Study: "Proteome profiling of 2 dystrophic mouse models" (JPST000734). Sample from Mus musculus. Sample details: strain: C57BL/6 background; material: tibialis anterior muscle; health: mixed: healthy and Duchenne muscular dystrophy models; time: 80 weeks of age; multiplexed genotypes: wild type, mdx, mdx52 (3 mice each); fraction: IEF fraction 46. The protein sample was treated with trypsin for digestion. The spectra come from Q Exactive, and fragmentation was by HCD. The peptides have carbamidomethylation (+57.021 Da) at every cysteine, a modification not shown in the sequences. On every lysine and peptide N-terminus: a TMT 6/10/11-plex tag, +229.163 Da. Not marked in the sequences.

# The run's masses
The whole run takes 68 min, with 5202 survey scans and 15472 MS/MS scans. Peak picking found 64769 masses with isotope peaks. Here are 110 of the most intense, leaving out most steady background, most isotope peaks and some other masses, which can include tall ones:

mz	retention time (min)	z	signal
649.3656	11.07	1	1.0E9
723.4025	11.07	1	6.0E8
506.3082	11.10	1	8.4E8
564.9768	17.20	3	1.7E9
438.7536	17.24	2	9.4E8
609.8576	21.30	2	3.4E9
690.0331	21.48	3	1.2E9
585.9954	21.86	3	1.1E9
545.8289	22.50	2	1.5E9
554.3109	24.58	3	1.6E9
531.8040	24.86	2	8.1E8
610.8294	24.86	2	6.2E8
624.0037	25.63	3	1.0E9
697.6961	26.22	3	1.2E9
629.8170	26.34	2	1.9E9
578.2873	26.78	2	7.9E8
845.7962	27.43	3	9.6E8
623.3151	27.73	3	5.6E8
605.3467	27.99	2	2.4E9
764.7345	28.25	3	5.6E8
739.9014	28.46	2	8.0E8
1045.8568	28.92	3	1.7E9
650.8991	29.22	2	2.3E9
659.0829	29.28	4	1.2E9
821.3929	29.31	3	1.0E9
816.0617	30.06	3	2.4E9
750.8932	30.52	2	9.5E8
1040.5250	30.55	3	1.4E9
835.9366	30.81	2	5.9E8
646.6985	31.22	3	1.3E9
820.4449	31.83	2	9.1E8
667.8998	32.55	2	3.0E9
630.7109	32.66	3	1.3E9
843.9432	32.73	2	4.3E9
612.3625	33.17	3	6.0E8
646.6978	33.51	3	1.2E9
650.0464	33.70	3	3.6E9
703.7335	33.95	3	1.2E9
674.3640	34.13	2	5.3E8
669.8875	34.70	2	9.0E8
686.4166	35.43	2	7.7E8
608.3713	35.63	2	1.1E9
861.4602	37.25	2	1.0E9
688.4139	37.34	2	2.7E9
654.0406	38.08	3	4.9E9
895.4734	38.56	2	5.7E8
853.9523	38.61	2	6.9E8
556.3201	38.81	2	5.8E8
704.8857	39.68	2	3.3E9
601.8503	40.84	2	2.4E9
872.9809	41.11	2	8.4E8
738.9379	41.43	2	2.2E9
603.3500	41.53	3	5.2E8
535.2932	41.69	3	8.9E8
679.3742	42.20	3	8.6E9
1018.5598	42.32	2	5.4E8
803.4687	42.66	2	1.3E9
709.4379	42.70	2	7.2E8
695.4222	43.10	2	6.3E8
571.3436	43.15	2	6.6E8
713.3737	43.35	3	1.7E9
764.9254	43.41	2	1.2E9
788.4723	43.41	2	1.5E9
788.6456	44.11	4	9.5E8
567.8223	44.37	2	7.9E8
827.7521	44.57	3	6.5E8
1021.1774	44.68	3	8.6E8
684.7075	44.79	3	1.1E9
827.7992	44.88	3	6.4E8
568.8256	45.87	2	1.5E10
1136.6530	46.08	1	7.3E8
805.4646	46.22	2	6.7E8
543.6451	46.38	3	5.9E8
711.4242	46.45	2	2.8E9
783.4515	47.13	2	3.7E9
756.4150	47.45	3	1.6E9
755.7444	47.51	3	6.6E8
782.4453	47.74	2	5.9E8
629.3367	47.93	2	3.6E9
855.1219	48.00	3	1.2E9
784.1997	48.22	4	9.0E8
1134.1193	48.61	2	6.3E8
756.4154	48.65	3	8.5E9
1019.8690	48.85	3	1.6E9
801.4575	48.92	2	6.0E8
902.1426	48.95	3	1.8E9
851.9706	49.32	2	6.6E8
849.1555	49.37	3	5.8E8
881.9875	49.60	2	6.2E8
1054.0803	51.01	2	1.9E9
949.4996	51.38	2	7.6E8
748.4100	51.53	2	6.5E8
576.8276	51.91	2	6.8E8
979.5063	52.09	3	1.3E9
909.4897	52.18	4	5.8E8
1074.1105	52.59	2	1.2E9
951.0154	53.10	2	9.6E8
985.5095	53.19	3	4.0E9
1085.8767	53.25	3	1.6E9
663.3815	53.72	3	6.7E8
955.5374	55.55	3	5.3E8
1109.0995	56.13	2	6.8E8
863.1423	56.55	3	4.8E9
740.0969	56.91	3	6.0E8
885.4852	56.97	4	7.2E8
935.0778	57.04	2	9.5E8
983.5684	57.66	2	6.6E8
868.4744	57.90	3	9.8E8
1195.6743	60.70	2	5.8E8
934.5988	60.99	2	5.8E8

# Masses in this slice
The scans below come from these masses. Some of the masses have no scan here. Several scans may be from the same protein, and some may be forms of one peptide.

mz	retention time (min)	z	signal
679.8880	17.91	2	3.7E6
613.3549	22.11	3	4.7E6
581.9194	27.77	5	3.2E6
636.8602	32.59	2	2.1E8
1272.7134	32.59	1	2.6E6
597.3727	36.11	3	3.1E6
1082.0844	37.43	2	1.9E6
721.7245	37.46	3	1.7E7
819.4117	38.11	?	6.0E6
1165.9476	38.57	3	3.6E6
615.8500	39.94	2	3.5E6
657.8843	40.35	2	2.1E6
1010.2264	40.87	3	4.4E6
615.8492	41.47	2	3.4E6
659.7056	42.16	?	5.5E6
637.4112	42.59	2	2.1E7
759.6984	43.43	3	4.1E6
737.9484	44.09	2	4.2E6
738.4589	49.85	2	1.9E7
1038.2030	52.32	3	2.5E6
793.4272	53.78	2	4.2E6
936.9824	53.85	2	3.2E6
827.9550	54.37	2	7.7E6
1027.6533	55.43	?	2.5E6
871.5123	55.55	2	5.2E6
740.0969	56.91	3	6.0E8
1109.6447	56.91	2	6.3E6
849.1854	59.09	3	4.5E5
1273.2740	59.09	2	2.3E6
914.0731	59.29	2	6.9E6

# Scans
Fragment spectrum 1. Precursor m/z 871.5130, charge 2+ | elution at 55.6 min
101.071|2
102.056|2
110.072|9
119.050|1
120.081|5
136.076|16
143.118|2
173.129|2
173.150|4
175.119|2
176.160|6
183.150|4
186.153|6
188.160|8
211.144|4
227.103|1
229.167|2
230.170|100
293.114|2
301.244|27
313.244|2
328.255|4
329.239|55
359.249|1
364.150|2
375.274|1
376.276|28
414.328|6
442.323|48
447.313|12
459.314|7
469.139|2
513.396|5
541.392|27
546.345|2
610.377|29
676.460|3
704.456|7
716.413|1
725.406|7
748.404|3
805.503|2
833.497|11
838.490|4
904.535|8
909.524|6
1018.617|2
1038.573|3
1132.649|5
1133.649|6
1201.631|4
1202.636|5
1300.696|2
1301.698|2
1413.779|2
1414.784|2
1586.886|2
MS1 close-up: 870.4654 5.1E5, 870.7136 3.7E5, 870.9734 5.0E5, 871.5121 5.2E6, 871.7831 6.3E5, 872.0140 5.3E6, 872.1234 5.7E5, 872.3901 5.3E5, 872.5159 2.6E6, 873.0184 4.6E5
Suggested sequence: VLVYEALDYAK
Posterior probability: 0.99
From: Regulator of microtubule dynamics protein 1 (Rmdn1, Q9DCV4)
Matched peaks: 230.170 [tag ion], 329.239 [b1], 442.323 [b2], 610.377 [y3], 376.276 [y1], 301.244 [a1], 541.392 [b3], 136.076 [Imm-Y], 447.313 [y2], 833.497 [b5], 904.535 [b6], 704.456 [b4], 725.406 [y4], 414.328 [a2], 909.524 [y6], 1133.649 [b8 isotope], 513.396 [a3], 1132.649 [b8], 1202.636 [y8 isotope], 1201.631 [y8], 838.490 [y5], 1038.573 [y7], 676.460 [a4], 1301.698 [y9 isotope], 1414.784 [y10 isotope], 1300.696 [y9], 1413.779 [y10], 805.503 [a5], 102.056 [Imm-E], 364.150 [YEA internal], 293.114 [YE internal], 359.249 [y1-NH3]

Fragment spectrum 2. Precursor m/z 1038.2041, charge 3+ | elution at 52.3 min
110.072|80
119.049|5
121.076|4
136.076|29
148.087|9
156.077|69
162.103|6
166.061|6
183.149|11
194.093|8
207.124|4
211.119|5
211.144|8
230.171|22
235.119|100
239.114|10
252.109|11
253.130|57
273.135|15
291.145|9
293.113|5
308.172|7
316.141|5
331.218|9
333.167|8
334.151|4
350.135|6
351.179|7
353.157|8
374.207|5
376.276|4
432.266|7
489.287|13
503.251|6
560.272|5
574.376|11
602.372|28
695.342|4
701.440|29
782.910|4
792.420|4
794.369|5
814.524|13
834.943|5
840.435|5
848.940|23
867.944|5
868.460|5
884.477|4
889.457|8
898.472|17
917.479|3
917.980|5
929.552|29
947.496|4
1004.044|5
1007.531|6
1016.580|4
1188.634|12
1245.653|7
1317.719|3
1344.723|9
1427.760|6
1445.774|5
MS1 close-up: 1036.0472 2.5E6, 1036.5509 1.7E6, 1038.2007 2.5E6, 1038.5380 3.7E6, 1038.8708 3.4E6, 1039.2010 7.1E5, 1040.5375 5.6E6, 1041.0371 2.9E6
Suggested sequence: unknown

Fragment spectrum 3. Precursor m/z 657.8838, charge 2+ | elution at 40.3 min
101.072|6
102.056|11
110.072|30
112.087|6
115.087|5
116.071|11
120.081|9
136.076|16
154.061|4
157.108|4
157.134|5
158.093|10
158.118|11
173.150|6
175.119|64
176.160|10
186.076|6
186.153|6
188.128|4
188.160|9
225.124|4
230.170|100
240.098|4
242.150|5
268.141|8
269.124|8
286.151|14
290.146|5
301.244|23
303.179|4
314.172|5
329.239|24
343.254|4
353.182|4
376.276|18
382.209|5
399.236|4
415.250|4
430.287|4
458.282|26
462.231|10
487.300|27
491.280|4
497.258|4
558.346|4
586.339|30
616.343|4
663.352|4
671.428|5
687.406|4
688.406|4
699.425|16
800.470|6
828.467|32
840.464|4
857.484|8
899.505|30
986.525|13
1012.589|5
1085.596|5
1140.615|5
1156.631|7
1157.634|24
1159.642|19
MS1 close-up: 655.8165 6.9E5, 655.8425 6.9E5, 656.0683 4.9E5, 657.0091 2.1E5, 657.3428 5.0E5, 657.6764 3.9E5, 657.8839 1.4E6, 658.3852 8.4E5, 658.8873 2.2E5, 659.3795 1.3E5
Suggested sequence: VEQLEALQR
Posterior probability: 0.99
From: Aldehyde dehydrogenase, dimeric NADP-preferring (Aldh3a1, P47739)
Matched peaks: 230.170 [tag ion], 175.119 [y1], 828.467 [b5], 586.339 [b3], 899.505 [b6], 487.300 [y4], 458.282 [b2], 329.239 [b1], 301.244 [a1], 699.425 [b4], 286.151 [y2-NH3], 986.525 [y8], 102.056 [Imm-E], 158.093 [y1-NH3], 857.484 [y7], 101.072 [Imm-Q], 112.087 [Imm-R-NH3], 800.470 [a5], 1012.589 [b7], 671.428 [a4], 314.172 [LEA internal], 242.150 [QL internal], 399.236 [y3-NH3], 840.464 [y7-NH3], 303.179 [y2], 430.287 [a2], 616.343 [y5], 558.346 [a3], 157.108 [y1-H2O]

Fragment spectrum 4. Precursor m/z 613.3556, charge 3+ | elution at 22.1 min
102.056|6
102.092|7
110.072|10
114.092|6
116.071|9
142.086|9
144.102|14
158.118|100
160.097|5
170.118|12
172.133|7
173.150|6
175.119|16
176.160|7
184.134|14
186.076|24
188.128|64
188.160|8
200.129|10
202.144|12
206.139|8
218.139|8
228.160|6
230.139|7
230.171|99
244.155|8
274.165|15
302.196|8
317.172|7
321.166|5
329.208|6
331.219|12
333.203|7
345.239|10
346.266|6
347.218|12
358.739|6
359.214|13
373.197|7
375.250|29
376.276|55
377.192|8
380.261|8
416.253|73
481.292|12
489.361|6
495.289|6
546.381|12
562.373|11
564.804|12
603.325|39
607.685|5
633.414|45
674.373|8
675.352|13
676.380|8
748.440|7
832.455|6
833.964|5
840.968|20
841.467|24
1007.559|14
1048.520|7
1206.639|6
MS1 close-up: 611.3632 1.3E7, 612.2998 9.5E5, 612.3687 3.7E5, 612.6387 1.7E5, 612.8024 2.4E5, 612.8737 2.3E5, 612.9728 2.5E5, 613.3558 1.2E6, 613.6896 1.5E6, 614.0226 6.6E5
Suggested sequence: EKDGTTDSGIK
Posterior probability: 0.99
From: Pre-mRNA-splicing factor RBM22 (Rbm22, Q8BHS3)
Matched peaks: 230.171 [tag ion], 416.253 [b3 2+], 376.276 [y1], 633.414 [y4], 603.325 [b7 2+], 1007.559 [y8], 359.214 [b1], 675.352 [b9 2+], 546.381 [y3], 331.219 [a1], 748.440 [y5], 495.289 [b5 2+], 489.361 [y2], 358.739 [b2 2+], 832.455 [y6-NH3], 102.056 [Imm-E], 607.685 [precursor-NH3 3+]

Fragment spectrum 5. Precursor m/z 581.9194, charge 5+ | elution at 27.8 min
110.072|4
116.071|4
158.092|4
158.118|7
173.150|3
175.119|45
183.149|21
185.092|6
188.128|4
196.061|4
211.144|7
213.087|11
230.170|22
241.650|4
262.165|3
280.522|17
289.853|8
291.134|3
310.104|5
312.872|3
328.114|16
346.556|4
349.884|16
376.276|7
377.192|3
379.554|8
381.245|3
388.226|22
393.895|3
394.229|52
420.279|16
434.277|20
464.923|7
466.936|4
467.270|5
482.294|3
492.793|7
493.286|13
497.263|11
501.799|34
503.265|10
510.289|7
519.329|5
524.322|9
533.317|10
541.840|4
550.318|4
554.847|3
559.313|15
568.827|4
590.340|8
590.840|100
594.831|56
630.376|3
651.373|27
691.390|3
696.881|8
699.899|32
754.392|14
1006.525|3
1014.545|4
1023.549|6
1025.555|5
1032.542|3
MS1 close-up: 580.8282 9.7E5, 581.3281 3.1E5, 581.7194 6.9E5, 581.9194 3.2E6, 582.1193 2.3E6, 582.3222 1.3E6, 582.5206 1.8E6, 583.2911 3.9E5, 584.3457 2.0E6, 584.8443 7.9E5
Suggested sequence: HE(me)KPTDPDDPLADQNIKDR
Posterior probability: 0.80
From: Pre-mRNA-splicing factor RBM22 (Rbm22, Q8BHS3), if the peptide is right
Matched peaks: 590.840 [b6 2+], 594.831 [y8 2+], 394.229 [b6 3+], 175.119 [y1], 501.799 [y6 2+], 699.899 [y10 2+], 651.373 [y9 2+], 230.170 [tag ion], 183.149 [PL-CO internal], 434.277 [b3 2+], 328.114 [DPD internal], 559.313 [y7 2+], 754.392 [b9 2+], 493.286 [y6-NH3 2+], 213.087 [DP internal], 503.265 [b9 3+], 524.322 [b5-H2O 2+], 696.881 [b8 2+], 289.853 [b3 3+], 211.144 [PL internal], 464.923 [b8 3+], 510.289 [b2], 492.793 [y6-H2O 2+], 185.092 [DP-CO internal], 467.270 [y10 3+ isotope], 110.072 [Imm-H], 466.936 [y10 3+], 158.092 [y1-NH3], 482.294 [a2], 630.376 [y3-NH3], 691.390 [y10-NH3 2+]

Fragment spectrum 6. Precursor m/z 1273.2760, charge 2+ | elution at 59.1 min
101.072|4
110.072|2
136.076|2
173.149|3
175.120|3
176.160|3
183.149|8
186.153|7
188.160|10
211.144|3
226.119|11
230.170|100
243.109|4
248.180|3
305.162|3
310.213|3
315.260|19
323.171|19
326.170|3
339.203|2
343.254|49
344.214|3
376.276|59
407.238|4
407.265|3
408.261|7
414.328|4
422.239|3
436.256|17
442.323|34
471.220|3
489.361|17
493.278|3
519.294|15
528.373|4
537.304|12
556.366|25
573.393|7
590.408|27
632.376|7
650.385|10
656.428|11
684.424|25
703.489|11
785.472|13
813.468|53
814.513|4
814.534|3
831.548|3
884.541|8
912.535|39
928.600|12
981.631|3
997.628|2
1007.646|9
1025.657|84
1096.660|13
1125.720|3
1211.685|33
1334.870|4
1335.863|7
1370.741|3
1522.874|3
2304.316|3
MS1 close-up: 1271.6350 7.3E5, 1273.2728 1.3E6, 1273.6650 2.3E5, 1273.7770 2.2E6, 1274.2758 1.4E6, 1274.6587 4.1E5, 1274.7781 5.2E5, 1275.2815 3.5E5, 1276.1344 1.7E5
Suggested sequence: LVNQEVLADPLVPPQLTIK
Posterior probability: 0.99
From: NADH-ubiquinone oxidoreductase 75 kDa subunit, mitochondrial (Ndufs1, Q91VD9)
Matched peaks: 230.170 [tag ion], 1025.657 [y7], 376.276 [y1], 813.468 [b5], 343.254 [b1], 912.535 [b6], 442.323 [b2], 1211.685 [b9], 590.408 [y3], 684.424 [b4], 556.366 [b3], 323.171 [PPQ internal], 315.260 [a1], 436.256 [PPQL internal], 489.361 [y2], 785.472 [a5], 1096.660 [b8], 928.600 [y6], 537.304 [PPQLT internal], 703.489 [y4], 656.428 [a4], 226.119 [PQ internal], 650.385 [PPQLTI internal], 1007.646 [y7-H2O], 183.149 [PL-CO internal], 884.541 [a6], 632.376 [PLVPPQ internal], 101.072 [Imm-Q], 528.373 [a3], 243.109 [NQ internal], 1334.870 [y10], 414.328 [a2], 211.144 [PL internal], 831.548 [y5], 422.239 [VPPQ internal], 471.220 [VNQE internal], 407.265 [PLVP internal], 310.213 [PLV internal], 326.170 [DPL internal], 339.203 [PQL internal]

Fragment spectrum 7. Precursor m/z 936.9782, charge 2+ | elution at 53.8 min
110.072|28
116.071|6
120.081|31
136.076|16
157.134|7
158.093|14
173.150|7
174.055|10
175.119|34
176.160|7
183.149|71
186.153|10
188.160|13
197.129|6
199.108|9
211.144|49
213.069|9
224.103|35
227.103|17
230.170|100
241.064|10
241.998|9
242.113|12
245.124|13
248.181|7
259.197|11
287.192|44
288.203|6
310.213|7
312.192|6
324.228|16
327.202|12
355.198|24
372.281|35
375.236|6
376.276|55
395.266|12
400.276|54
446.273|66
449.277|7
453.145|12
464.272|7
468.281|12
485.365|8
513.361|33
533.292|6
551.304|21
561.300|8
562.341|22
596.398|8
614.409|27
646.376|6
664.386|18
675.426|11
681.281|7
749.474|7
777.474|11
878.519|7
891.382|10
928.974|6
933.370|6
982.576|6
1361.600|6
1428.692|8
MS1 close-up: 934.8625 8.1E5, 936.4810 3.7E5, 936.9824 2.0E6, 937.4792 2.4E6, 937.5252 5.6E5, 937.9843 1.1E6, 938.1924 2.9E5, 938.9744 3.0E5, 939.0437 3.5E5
Suggested sequence: GLLTYTSW(diox)EDALSR
Posterior probability: 0.85
From: NADH-ubiquinone oxidoreductase 75 kDa subunit, mitochondrial (Ndufs1, Q91VD9)
Matched peaks: 230.170 [tag ion], 446.273 [y4], 400.276 [b2], 287.192 [b1], 372.281 [a2], 175.119 [y1], 513.361 [b3], 614.409 [b4], 136.076 [Imm-Y], 158.093 [y1-NH3], 245.124 [y2-NH3], 259.197 [a1], 777.474 [b5], 891.382 [y7-NH3], 596.398 [b4-H2O], 561.300 [y5], 485.365 [a3], 878.519 [b6], 749.474 [a5], 375.236 [y3]

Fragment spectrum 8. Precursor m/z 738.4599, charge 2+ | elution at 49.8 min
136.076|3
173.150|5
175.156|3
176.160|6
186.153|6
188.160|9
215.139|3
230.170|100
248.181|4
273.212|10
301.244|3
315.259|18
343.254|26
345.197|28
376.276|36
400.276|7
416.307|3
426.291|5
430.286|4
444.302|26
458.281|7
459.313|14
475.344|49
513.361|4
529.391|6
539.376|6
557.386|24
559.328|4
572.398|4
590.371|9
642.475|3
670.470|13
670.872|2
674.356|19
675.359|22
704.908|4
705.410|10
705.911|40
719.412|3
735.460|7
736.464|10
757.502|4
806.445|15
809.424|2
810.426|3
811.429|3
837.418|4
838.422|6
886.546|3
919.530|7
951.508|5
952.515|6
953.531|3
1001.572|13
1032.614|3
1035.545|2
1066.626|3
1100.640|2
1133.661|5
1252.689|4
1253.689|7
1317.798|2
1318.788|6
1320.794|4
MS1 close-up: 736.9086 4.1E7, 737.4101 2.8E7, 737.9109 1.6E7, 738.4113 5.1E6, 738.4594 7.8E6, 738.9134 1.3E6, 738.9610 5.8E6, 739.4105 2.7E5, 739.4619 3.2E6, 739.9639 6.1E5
Suggested sequence: LTLISEDVK
Posterior probability: 0.99
From: Tyrosine-protein phosphatase non-receptor type 1 (Ptpn1, P35821)
Matched peaks: 230.170 [tag ion], 475.344 [y2], 376.276 [y1], 343.254 [b1], 444.302 [b2], 557.386 [b3], 315.259 [a1], 806.445 [y5], 1001.572 [b7], 670.470 [b4], 590.371 [y3], 919.530 [y6], 529.391 [a3], 539.376 [b3-H2O], 1133.661 [y8], 426.291 [b2-H2O], 757.502 [b5], 416.307 [a2], 1032.614 [y7], 886.546 [b6], 215.139 [TL internal], 642.475 [a4], 719.412 [y4], 1100.640 [b8]

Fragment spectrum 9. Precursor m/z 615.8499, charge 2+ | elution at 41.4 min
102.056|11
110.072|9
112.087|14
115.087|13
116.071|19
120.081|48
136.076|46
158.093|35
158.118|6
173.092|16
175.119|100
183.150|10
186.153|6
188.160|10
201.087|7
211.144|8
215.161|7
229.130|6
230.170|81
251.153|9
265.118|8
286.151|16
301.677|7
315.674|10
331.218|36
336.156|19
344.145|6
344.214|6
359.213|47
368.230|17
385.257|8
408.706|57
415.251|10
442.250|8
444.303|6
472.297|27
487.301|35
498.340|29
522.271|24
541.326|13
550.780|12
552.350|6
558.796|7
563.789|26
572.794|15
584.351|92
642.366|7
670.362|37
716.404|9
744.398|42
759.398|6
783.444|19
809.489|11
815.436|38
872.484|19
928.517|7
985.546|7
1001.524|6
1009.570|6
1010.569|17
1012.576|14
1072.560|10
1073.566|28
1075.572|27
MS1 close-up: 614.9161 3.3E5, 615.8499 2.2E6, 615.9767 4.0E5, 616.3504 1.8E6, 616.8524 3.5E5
Suggested sequence: ELE(me)EALGAR
Posterior probability: 0.45
Other possibilities: ELEE(me)ALGAR, probability 0.40
The peaks do not settle the modification site.
From: Synemin (Synm, Q70IV5)
Matched peaks for the first candidate: 175.119 [y1], 230.170 [tag ion], 359.213 [b1], 744.398 [b4], 815.436 [b5], 331.218 [a1], 158.093 [y1-NH3], 487.301 [y5], 472.297 [b2], 872.484 [y8], 286.151 [y3-NH3], 112.087 [Imm-R-NH3], 102.056 [Imm-E], 716.404 [a4], 985.546 [b7], 928.517 [b6], 229.130 [y2-NH3], 759.398 [y7], 444.303 [a2], 344.145 [E(me)EA internal]

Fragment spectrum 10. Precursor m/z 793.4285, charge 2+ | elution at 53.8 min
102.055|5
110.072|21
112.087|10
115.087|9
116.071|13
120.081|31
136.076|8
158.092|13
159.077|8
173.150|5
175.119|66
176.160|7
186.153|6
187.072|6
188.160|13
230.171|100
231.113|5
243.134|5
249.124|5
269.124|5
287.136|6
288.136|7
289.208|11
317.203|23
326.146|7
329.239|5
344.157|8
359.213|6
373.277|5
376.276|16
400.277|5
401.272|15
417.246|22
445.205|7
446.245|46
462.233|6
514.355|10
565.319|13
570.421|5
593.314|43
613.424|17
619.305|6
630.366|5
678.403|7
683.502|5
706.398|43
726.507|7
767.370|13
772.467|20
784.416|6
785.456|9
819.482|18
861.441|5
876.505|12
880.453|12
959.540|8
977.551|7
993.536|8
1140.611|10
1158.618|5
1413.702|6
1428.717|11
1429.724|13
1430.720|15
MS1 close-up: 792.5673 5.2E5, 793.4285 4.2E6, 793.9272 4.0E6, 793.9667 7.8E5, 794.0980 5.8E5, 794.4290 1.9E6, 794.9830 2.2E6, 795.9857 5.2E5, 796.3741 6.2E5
Suggested sequence: SEFLLGTFTGER
Posterior probability: 0.99
From: Collagen alpha-6(VI) chain (Col6a6, Q8C6K9)
Matched peaks: 230.171 [tag ion], 175.119 [y1], 446.245 [b2], 593.314 [b3], 706.398 [b4], 120.081 [Imm-F], 317.203 [b1], 819.482 [b5], 565.319 [a3], 767.370 [y7], 158.092 [y1-NH3], 880.453 [y8], 876.505 [b6], 289.208 [a1], 1140.611 [y10], 112.087 [Imm-R-NH3], 344.157 [y3-NH3], 993.536 [y9], 159.077 [GT internal], 959.540 [b7-H2O], 678.403 [a4], 977.551 [b7], 445.205 [y4-NH3], 462.233 [y4], 784.416 [precursor-H2O 2+], 187.072 [GE internal], 287.136 [y2-NH3], 249.124 [TF internal], 102.055 [Imm-E], 231.113 [TF-H2O internal]

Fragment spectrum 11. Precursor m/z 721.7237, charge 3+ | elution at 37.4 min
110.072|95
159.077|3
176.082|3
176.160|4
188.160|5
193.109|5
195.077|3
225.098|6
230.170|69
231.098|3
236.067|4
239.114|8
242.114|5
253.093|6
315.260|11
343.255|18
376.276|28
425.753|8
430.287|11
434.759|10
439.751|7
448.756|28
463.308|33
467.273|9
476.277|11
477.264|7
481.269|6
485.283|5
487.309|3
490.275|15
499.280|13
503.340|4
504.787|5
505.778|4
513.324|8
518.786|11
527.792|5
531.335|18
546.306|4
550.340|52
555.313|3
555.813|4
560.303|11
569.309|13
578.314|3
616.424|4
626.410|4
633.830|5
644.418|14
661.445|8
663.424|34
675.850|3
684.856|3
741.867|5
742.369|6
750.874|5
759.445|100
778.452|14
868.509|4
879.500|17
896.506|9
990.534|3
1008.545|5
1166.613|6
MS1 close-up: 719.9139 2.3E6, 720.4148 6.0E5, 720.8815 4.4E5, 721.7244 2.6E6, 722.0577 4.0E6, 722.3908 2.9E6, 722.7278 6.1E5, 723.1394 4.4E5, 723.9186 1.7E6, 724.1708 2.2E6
Suggested sequence: LSTLDHTGTETDLSSK
Posterior probability: 0.99
From: Xin actin-binding repeat-containing protein 2 (Xirp2, Q4U4S6)
Matched peaks: 759.445 [b5], 110.072 [Imm-H], 230.170 [tag ion], 550.340 [y3], 663.424 [y4], 463.308 [y2], 376.276 [y1], 448.756 [b6 2+], 343.255 [b1], 531.335 [b3], 879.500 [y6], 490.275 [b7-H2O 2+], 778.452 [y5], 644.418 [b4], 499.280 [b7 2+], 569.309 [b9-H2O 2+], 518.786 [b8-H2O 2+], 430.287 [b2], 315.260 [a1], 896.506 [b6], 239.114 [HT internal], 513.324 [b3-H2O], 439.751 [b6-H2O 2+], 1166.613 [y9], 253.093 [DH internal], 225.098 [DH-CO internal], 742.369 [b12-H2O 2+ isotope], 527.792 [b8 2+], 1008.545 [y7], 633.830 [b10-H2O 2+], 750.874 [b12 2+], 741.867 [b12-H2O 2+], 868.509 [a6], 503.340 [a3], 626.410 [b4-H2O], 616.424 [a4], 231.098 [TE internal], 159.077 [TG internal], 990.534 [y7-H2O], 578.314 [b9 2+]

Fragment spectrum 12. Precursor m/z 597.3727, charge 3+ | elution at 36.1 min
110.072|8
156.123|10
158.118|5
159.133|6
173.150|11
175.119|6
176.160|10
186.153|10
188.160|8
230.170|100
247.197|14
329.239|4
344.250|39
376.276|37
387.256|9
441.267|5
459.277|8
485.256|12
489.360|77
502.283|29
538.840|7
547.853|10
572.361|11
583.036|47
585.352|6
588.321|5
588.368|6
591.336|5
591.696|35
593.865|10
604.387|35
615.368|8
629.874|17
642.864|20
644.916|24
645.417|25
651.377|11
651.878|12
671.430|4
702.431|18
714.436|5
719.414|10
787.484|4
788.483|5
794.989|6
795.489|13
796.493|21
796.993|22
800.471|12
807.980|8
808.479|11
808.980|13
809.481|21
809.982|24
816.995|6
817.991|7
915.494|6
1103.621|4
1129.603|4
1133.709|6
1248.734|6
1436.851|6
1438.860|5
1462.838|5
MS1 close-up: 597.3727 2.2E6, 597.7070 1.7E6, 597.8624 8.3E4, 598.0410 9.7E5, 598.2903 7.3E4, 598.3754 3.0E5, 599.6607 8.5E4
Suggested sequence: R(cit)DLVKDDIK
Posterior probability: 0.90
From: Pyruvate dehydrogenase protein X component, mitochondrial (Pdhx, Q8BKZ9)
Matched peaks: 230.170 [tag ion], 489.360 [y2], 376.276 [y1], 591.696 [precursor-NH3 3+], 604.387 [y3], 502.283 [b2], 645.417 [y7 2+ isotope], 644.916 [y7 2+], 642.864 [b7-NH3 2+], 702.431 [y8 2+], 651.878 [b7 2+ isotope], 485.256 [b2-NH3], 651.377 [b7 2+], 572.361 [VKD internal], 593.865 [b6 2+], 719.414 [y4], 387.256 [b1], 615.368 [b3], 538.840 [y5 2+], 585.352 [b6-NH3 2+], 588.321 [KDD internal], 714.436 [b4]

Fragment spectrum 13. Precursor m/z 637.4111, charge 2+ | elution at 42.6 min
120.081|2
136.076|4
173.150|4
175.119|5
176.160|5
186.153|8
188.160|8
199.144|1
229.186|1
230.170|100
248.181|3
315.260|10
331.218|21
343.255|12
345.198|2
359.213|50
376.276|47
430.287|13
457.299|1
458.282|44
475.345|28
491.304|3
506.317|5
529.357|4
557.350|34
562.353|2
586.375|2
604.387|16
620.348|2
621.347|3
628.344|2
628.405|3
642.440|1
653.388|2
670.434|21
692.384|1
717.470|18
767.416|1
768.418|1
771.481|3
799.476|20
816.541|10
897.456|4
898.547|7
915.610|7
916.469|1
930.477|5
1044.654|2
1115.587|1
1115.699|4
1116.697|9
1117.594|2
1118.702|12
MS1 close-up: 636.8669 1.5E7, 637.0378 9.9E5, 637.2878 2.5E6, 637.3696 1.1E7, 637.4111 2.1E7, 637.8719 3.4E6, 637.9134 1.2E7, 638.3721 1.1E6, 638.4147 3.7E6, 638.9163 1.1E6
Suggested sequence: EVVLEVK
Posterior probability: 0.99
From: Alpha-1-syntrophin (Snta1, Q61234)
Matched peaks: 230.170 [tag ion], 359.213 [b1], 376.276 [y1], 458.282 [b2], 557.350 [b3], 475.345 [y2], 670.434 [b4], 331.218 [a1], 799.476 [b5], 717.470 [y4], 604.387 [y3], 430.287 [a2], 816.541 [y5], 915.610 [y6], 898.547 [b6], 529.357 [a3], 628.405 [precursor-H2O 2+], 771.481 [a5], 586.375 [y3-H2O], 642.440 [a4], 199.144 [VV internal]

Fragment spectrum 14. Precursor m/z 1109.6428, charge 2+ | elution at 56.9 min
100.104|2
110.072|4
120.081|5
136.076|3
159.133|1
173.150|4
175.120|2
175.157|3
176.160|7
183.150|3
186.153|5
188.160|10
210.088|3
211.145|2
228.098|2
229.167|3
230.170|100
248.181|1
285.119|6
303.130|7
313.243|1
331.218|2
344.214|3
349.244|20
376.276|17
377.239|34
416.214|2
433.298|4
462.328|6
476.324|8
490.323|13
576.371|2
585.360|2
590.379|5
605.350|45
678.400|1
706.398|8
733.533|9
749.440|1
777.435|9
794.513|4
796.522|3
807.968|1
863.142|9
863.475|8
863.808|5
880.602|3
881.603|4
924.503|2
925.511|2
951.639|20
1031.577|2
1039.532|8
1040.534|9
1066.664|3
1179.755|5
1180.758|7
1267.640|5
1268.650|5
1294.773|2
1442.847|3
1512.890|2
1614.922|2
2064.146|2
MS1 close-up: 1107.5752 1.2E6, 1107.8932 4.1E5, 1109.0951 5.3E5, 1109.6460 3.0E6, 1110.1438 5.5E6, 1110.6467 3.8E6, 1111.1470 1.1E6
Suggested sequence: FLDTAFDLDAFKK
Posterior probability: 0.99
From: 2-oxoglutarate dehydrogenase complex component E1 (Ogdh, Q60597)
Matched peaks: 230.170 [tag ion], 605.350 [b3], 377.239 [b1], 349.244 [a1], 951.639 [y4], 376.276 [y1], 490.323 [b2], 733.533 [y2], 1040.534 [b7 isotope], 777.435 [b5], 1039.532 [b7], 706.398 [b4], 1180.758 [y6 isotope], 462.328 [a2], 1268.650 [b9 isotope], 1179.755 [y6], 1267.640 [b9], 120.081 [Imm-F], 590.379 [y6 2+], 880.602 [y3], 1066.664 [y5], 925.511 [b6 isotope], 1294.773 [y7], 1512.890 [y9], 924.503 [b6], 576.371 [AFK internal], 678.400 [a4], 749.440 [a5]

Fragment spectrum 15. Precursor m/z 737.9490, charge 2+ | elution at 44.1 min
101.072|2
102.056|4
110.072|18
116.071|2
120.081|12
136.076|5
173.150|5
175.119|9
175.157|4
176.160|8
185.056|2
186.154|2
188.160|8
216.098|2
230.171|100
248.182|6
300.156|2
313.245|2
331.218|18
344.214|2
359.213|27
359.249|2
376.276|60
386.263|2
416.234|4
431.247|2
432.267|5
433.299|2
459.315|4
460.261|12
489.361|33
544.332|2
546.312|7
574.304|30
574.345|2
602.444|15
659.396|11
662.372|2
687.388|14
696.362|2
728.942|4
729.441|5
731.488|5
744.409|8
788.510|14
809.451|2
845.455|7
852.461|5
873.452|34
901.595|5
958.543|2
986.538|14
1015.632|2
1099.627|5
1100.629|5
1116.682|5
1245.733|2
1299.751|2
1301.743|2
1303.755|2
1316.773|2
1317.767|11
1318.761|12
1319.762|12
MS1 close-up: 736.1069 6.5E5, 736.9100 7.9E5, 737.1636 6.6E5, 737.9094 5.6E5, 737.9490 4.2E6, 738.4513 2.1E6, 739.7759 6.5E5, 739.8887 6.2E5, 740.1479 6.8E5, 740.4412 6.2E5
Suggested sequence: ETNLGEIIK
Posterior probability: 0.99
From: Xin actin-binding repeat-containing protein 2 (Xirp2, Q4U4S6)
Matched peaks: 230.171 [tag ion], 376.276 [y1], 873.452 [b6], 489.361 [y2], 574.304 [b3], 359.213 [b1], 331.218 [a1], 602.444 [y3], 986.538 [b7], 788.510 [y5], 687.388 [b4], 460.261 [b2], 659.396 [a4], 744.409 [b5], 546.312 [a3], 845.455 [a6], 1116.682 [y8], 901.595 [y6], 432.267 [a2], 729.441 [precursor-NH3 2+], 1100.629 [b8 isotope], 1099.627 [b8], 731.488 [y4], 728.942 [precursor-H2O 2+], 102.056 [Imm-E], 958.543 [a7], 359.249 [y1-NH3], 216.098 [TN internal], 1015.632 [y7], 300.156 [LGE internal]

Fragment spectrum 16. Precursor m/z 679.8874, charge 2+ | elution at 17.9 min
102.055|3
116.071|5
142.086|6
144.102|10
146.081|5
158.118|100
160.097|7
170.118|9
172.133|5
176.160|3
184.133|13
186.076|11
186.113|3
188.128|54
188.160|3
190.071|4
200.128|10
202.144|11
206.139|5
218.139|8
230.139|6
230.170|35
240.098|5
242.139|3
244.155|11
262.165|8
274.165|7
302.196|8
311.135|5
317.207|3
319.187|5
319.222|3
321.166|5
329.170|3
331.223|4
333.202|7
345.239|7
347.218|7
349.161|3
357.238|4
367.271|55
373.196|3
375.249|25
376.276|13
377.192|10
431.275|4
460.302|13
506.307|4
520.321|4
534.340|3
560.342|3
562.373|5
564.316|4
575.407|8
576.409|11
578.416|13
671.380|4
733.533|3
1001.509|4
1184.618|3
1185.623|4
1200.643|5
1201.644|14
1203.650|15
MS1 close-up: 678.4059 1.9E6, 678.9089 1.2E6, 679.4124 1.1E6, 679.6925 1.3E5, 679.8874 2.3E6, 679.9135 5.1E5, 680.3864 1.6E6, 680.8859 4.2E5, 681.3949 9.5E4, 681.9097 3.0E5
Suggested sequence: unassigned

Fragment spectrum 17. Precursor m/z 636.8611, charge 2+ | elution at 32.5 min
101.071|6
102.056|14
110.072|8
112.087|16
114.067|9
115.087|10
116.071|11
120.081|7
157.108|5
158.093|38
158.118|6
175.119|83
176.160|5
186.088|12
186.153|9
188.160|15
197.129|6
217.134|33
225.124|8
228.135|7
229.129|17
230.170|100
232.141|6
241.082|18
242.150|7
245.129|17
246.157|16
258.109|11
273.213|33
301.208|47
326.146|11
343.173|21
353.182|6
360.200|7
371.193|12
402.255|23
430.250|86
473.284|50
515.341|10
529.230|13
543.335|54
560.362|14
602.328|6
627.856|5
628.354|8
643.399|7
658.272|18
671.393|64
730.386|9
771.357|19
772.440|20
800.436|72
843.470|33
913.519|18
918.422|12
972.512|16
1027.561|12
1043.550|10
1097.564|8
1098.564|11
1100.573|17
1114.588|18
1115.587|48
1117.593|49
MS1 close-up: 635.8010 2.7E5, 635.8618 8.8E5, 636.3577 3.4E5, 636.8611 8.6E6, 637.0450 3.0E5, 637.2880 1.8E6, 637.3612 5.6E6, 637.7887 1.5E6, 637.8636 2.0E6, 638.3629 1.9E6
Suggested sequence: AELQELNAR
Posterior probability: 0.99
From: Synemin (Synm, Q70IV5)
Matched peaks: 230.170 [tag ion], 430.250 [b2], 175.119 [y1], 800.436 [b5], 671.393 [b4], 543.335 [b3], 473.284 [y4], 301.208 [b1], 158.093 [y1-NH3], 273.213 [a1], 843.470 [y7], 402.255 [a2], 343.173 [y3-NH3], 772.440 [a5], 913.519 [b6], 229.129 [y2-NH3], 246.157 [y2], 972.512 [y8], 112.087 [Imm-R-NH3], 102.056 [Imm-E], 371.193 [ELQ internal], 1027.561 [b7], 186.088 [NA internal], 258.109 [QE internal], 515.341 [a3], 730.386 [y6], 628.354 [precursor-H2O 2+ isotope], 360.200 [y3], 643.399 [a4], 228.135 [LN internal], 242.150 [LQ internal], 602.328 [y5], 101.071 [Imm-Q], 353.182 [ELQ-H2O internal], 157.108 [y1-H2O], 627.856 [precursor-H2O 2+]

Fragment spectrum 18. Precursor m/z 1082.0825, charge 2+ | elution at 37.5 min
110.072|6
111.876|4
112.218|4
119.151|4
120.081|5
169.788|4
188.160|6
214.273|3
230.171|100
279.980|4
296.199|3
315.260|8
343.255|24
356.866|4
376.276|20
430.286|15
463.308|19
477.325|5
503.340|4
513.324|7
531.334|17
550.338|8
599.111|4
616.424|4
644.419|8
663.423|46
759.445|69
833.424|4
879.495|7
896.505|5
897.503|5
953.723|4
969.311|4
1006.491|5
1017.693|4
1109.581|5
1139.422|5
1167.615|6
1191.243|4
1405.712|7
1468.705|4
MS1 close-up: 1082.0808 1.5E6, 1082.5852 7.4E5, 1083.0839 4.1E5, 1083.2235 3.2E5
The same neutral mass as scan 11, at another charge and at about the same time. Recurring here: that scan's b4, b5, b6, y1, y2, y3, y4 and y6.
Suggested sequence: LSTLDHTGTETDLSSK
Posterior probability: 0.99
From: Xin actin-binding repeat-containing protein 2 (Xirp2, Q4U4S6)
Matched peaks: 230.171 [tag ion], 759.445 [b5], 663.423 [y4], 343.255 [b1], 376.276 [y1], 463.308 [y2], 531.334 [b3], 430.286 [b2], 644.419 [b4], 315.260 [a1], 550.338 [y3], 513.324 [b3-H2O], 879.495 [y6], 110.072 [Imm-H], 897.503 [b6 isotope], 1109.581 [y8], 896.505 [b6], 503.340 [a3], 616.424 [a4]

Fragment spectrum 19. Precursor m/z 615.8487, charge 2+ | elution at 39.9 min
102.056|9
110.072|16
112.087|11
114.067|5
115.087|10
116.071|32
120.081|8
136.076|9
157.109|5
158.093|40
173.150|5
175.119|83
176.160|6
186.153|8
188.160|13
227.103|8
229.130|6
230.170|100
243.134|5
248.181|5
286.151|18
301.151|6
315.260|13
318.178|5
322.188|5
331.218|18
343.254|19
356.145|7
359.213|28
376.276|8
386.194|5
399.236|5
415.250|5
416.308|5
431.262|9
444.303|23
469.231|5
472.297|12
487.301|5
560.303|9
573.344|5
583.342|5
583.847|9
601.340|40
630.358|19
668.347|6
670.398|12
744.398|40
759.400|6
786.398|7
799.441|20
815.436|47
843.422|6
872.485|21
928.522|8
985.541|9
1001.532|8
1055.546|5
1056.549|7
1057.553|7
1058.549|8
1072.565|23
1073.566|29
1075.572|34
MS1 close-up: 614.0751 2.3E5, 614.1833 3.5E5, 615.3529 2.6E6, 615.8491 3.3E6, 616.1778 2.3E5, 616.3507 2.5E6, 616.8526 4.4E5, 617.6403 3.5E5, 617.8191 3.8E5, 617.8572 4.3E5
Suggested sequence: ELEE(me)ALGAR
Posterior probability: 0.90
From: Synemin (Synm, Q70IV5)
Matched peaks: 230.170 [tag ion], 175.119 [y1], 815.436 [b5], 601.340 [b3], 158.093 [y1-NH3], 744.398 [b4], 359.213 [b1], 444.303 [a2], 872.485 [y8], 630.358 [y6], 286.151 [y3-NH3], 331.218 [a1], 472.297 [b2], 112.087 [Imm-R-NH3], 985.541 [b7], 102.056 [Imm-E], 928.522 [b6], 229.130 [y2-NH3], 759.400 [y7], 399.236 [y4-NH3], 157.109 [y1-H2O], 487.301 [y5], 243.134 [LE internal], 386.194 [LEE(me) internal], 573.344 [a3]

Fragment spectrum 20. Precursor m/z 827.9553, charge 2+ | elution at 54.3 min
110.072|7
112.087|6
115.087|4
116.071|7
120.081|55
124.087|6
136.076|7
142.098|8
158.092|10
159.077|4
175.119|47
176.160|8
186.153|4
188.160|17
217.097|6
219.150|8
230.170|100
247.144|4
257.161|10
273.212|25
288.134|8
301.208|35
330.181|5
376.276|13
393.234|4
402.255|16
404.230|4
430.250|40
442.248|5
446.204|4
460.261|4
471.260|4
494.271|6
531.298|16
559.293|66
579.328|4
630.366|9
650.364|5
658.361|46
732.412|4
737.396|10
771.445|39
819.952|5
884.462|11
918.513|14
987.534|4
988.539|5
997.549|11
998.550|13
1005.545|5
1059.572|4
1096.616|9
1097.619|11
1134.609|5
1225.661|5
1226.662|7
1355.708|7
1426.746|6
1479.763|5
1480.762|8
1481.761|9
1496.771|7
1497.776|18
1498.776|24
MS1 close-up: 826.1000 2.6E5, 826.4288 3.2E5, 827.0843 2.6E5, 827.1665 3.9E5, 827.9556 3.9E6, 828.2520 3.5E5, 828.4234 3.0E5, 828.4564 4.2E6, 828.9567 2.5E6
Suggested sequence: AEEVLFSAGTFVR
Posterior probability: 0.99
From: Retinoic acid receptor responder protein 2 (Rarres2, Q9DD06)
Matched peaks: 230.170 [tag ion], 559.293 [b3], 120.081 [Imm-F], 175.119 [y1], 658.361 [b4], 430.250 [b2], 771.445 [b5], 301.208 [b1], 273.212 [a1], 531.298 [a3], 402.255 [a2], 918.513 [b6], 998.550 [y9 isotope], 997.549 [y9], 1097.619 [y10 isotope], 884.462 [y8], 158.092 [y1-NH3], 257.161 [y2-NH3], 737.396 [y7], 630.366 [a4], 1096.616 [y10], 219.150 [FV-CO internal], 1226.662 [y11 isotope], 112.087 [Imm-R-NH3], 1225.661 [y11], 650.364 [y6], 988.539 [b7-H2O isotope], 1005.545 [b7], 579.328 [y5], 987.534 [b7-H2O], 159.077 [SA internal], 404.230 [y3-NH3], 247.144 [FV internal]

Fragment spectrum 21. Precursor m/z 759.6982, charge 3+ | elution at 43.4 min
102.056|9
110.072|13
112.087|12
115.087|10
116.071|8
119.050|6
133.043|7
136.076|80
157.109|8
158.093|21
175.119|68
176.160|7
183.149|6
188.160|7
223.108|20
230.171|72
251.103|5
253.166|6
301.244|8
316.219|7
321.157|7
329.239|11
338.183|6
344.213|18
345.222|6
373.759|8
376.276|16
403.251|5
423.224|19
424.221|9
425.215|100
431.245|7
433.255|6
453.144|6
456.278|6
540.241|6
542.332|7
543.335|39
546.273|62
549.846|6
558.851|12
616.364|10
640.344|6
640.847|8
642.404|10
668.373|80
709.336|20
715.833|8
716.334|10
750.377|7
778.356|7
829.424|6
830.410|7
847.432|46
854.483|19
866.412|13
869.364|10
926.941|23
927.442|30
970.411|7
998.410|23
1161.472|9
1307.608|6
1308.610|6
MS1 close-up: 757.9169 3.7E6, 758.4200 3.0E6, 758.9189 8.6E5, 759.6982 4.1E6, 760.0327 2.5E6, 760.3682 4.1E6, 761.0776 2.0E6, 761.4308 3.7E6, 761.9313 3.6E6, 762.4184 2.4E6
Suggested sequence: NSDYCEYLRPPIDSYR
Posterior probability: 0.99
From: Patatin-like phospholipase domain-containing protein 7 (Pnpla7, A2AJ88)
Matched peaks: 425.215 [y3], 136.076 [Imm-Y], 230.171 [tag ion], 175.119 [y1], 546.273 [b3], 847.432 [y7], 927.442 [b13 2+ isotope], 926.941 [b13 2+], 998.410 [b6], 158.093 [y1-NH3], 709.336 [b4], 223.108 [SY-CO internal], 423.224 [PPID internal], 344.213 [b1], 866.412 [y13 2+], 112.087 [Imm-R-NH3], 716.334 [b9 2+ isotope], 869.364 [b5], 1161.472 [b7], 102.056 [Imm-E], 424.221 [y7 2+], 715.833 [b9 2+], 157.109 [y1-H2O], 640.847 [y10 2+ isotope], 316.219 [a1], 750.377 [y6], 133.043 [Imm-C(cam)], 970.411 [a6], 431.245 [b2], 321.157 [y2-NH3], 830.410 [y7-NH3], 433.255 [YLR internal], 338.183 [y2], 540.241 [y4], 829.424 [y7-H2O], 640.344 [y10 2+], 453.144 [YCE internal], 251.103 [SY internal], 403.251 [a2]

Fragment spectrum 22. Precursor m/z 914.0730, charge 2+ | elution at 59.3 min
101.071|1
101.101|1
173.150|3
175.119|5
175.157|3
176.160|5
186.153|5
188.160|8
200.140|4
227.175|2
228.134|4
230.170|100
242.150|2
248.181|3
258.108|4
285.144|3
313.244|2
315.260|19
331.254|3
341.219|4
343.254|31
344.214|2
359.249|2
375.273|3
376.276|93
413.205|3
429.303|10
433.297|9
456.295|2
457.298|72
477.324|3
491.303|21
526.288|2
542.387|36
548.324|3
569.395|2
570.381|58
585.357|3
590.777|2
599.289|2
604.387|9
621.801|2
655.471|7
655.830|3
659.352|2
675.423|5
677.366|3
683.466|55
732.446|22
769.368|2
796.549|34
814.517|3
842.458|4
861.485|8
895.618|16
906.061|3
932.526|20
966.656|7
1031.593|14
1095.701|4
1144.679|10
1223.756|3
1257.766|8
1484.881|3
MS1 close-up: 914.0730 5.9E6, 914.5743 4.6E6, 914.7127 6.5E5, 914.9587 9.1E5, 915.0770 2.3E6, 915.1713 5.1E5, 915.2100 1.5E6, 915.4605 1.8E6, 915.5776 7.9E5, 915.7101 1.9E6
Suggested sequence: LNIIIVAEGAIDK
Posterior probability: 0.99
From: ATP-dependent 6-phosphofructokinase, muscle type (Pfkm, P47857)
Matched peaks: 230.170 [tag ion], 376.276 [y1], 457.298 [b2], 570.381 [b3], 683.466 [b4], 542.387 [a3], 796.549 [b5], 343.254 [b1], 732.446 [y5], 491.303 [y2], 932.526 [y7], 315.260 [a1], 895.618 [b6], 1031.593 [y8], 1144.679 [y9], 429.303 [a2], 604.387 [y3], 861.485 [y6], 1257.766 [y10], 655.471 [a4], 966.656 [b7], 675.423 [y4], 228.134 [NI internal], 200.140 [NI-CO internal], 1095.701 [b8], 341.219 [NII internal], 258.108 [AEG internal], 1484.881 [y12], 1223.756 [b10], 242.150 [GAI internal], 227.175 [II internal], 359.249 [y1-NH3]

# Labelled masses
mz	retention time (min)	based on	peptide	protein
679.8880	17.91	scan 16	unassigned	-
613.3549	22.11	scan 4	EKDGTTDSGIK	Rbm22
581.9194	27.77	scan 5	HE(me)KPTDPDDPLADQNIKDR (uncertain)	Rbm22, if the peptide is right
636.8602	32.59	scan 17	AELQELNAR	Synm
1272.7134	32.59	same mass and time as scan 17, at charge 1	AELQELNAR	Synm
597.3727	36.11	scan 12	R(cit)DLVKDDIK	Pdhx
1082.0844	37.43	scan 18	LSTLDHTGTETDLSSK	Xirp2
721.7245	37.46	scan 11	LSTLDHTGTETDLSSK	Xirp2
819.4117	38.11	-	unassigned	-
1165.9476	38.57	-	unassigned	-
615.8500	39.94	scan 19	ELEE(me)ALGAR	Synm
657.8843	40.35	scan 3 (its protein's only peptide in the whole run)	VEQLEALQR	Aldh3a1 (rests on one peptide)
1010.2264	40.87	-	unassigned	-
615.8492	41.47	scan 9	ELE(me)EALGAR (site uncertain)	Synm
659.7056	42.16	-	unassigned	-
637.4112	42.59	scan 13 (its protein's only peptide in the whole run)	EVVLEVK	Snta1 (rests on one peptide)
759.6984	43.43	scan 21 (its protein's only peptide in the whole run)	NSDYCEYLRPPIDSYR	Pnpla7 (rests on one peptide)
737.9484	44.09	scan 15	ETNLGEIIK	Xirp2
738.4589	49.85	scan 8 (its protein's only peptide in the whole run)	LTLISEDVK	Ptpn1 (rests on one peptide)
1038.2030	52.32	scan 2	unassigned	-
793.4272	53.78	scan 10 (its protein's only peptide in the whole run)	SEFLLGTFTGER	Col6a6 (rests on one peptide)
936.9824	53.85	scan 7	GLLTYTSW(diox)EDALSR	Ndufs1
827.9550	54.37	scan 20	AEEVLFSAGTFVR	Rarres2
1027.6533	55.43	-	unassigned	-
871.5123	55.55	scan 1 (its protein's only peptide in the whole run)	VLVYEALDYAK	Rmdn1 (rests on one peptide)
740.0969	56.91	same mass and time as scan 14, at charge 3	FLDTAFDLDAFKK	Ogdh
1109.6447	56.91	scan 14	FLDTAFDLDAFKK	Ogdh
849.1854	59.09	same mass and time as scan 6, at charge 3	LVNQEVLADPLVPPQLTIK	Ndufs1
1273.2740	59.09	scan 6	LVNQEVLADPLVPPQLTIK	Ndufs1
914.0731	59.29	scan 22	LNIIIVAEGAIDK	Pfkm

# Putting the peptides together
- Scans 6 and 7: 2 peptides of NADH-ubiquinone oxidoreductase 75 kDa subunit, mitochondrial (Ndufs1, Q91VD9). These scans cover residues 312-325 and 674-692 of its 727 residues.
- Scans 9, 17 and 19: 2 peptides of Synemin (Synm, Q70IV5). These scans cover residues 13-21 and 119-127 of its 1561 residues.
- Scans 11, 15 and 18: 2 peptides of Xin actin-binding repeat-containing protein 2 (Xirp2, Q4U4S6). These scans cover residues 1070-1078 and 2455-2470 of its 3784 residues.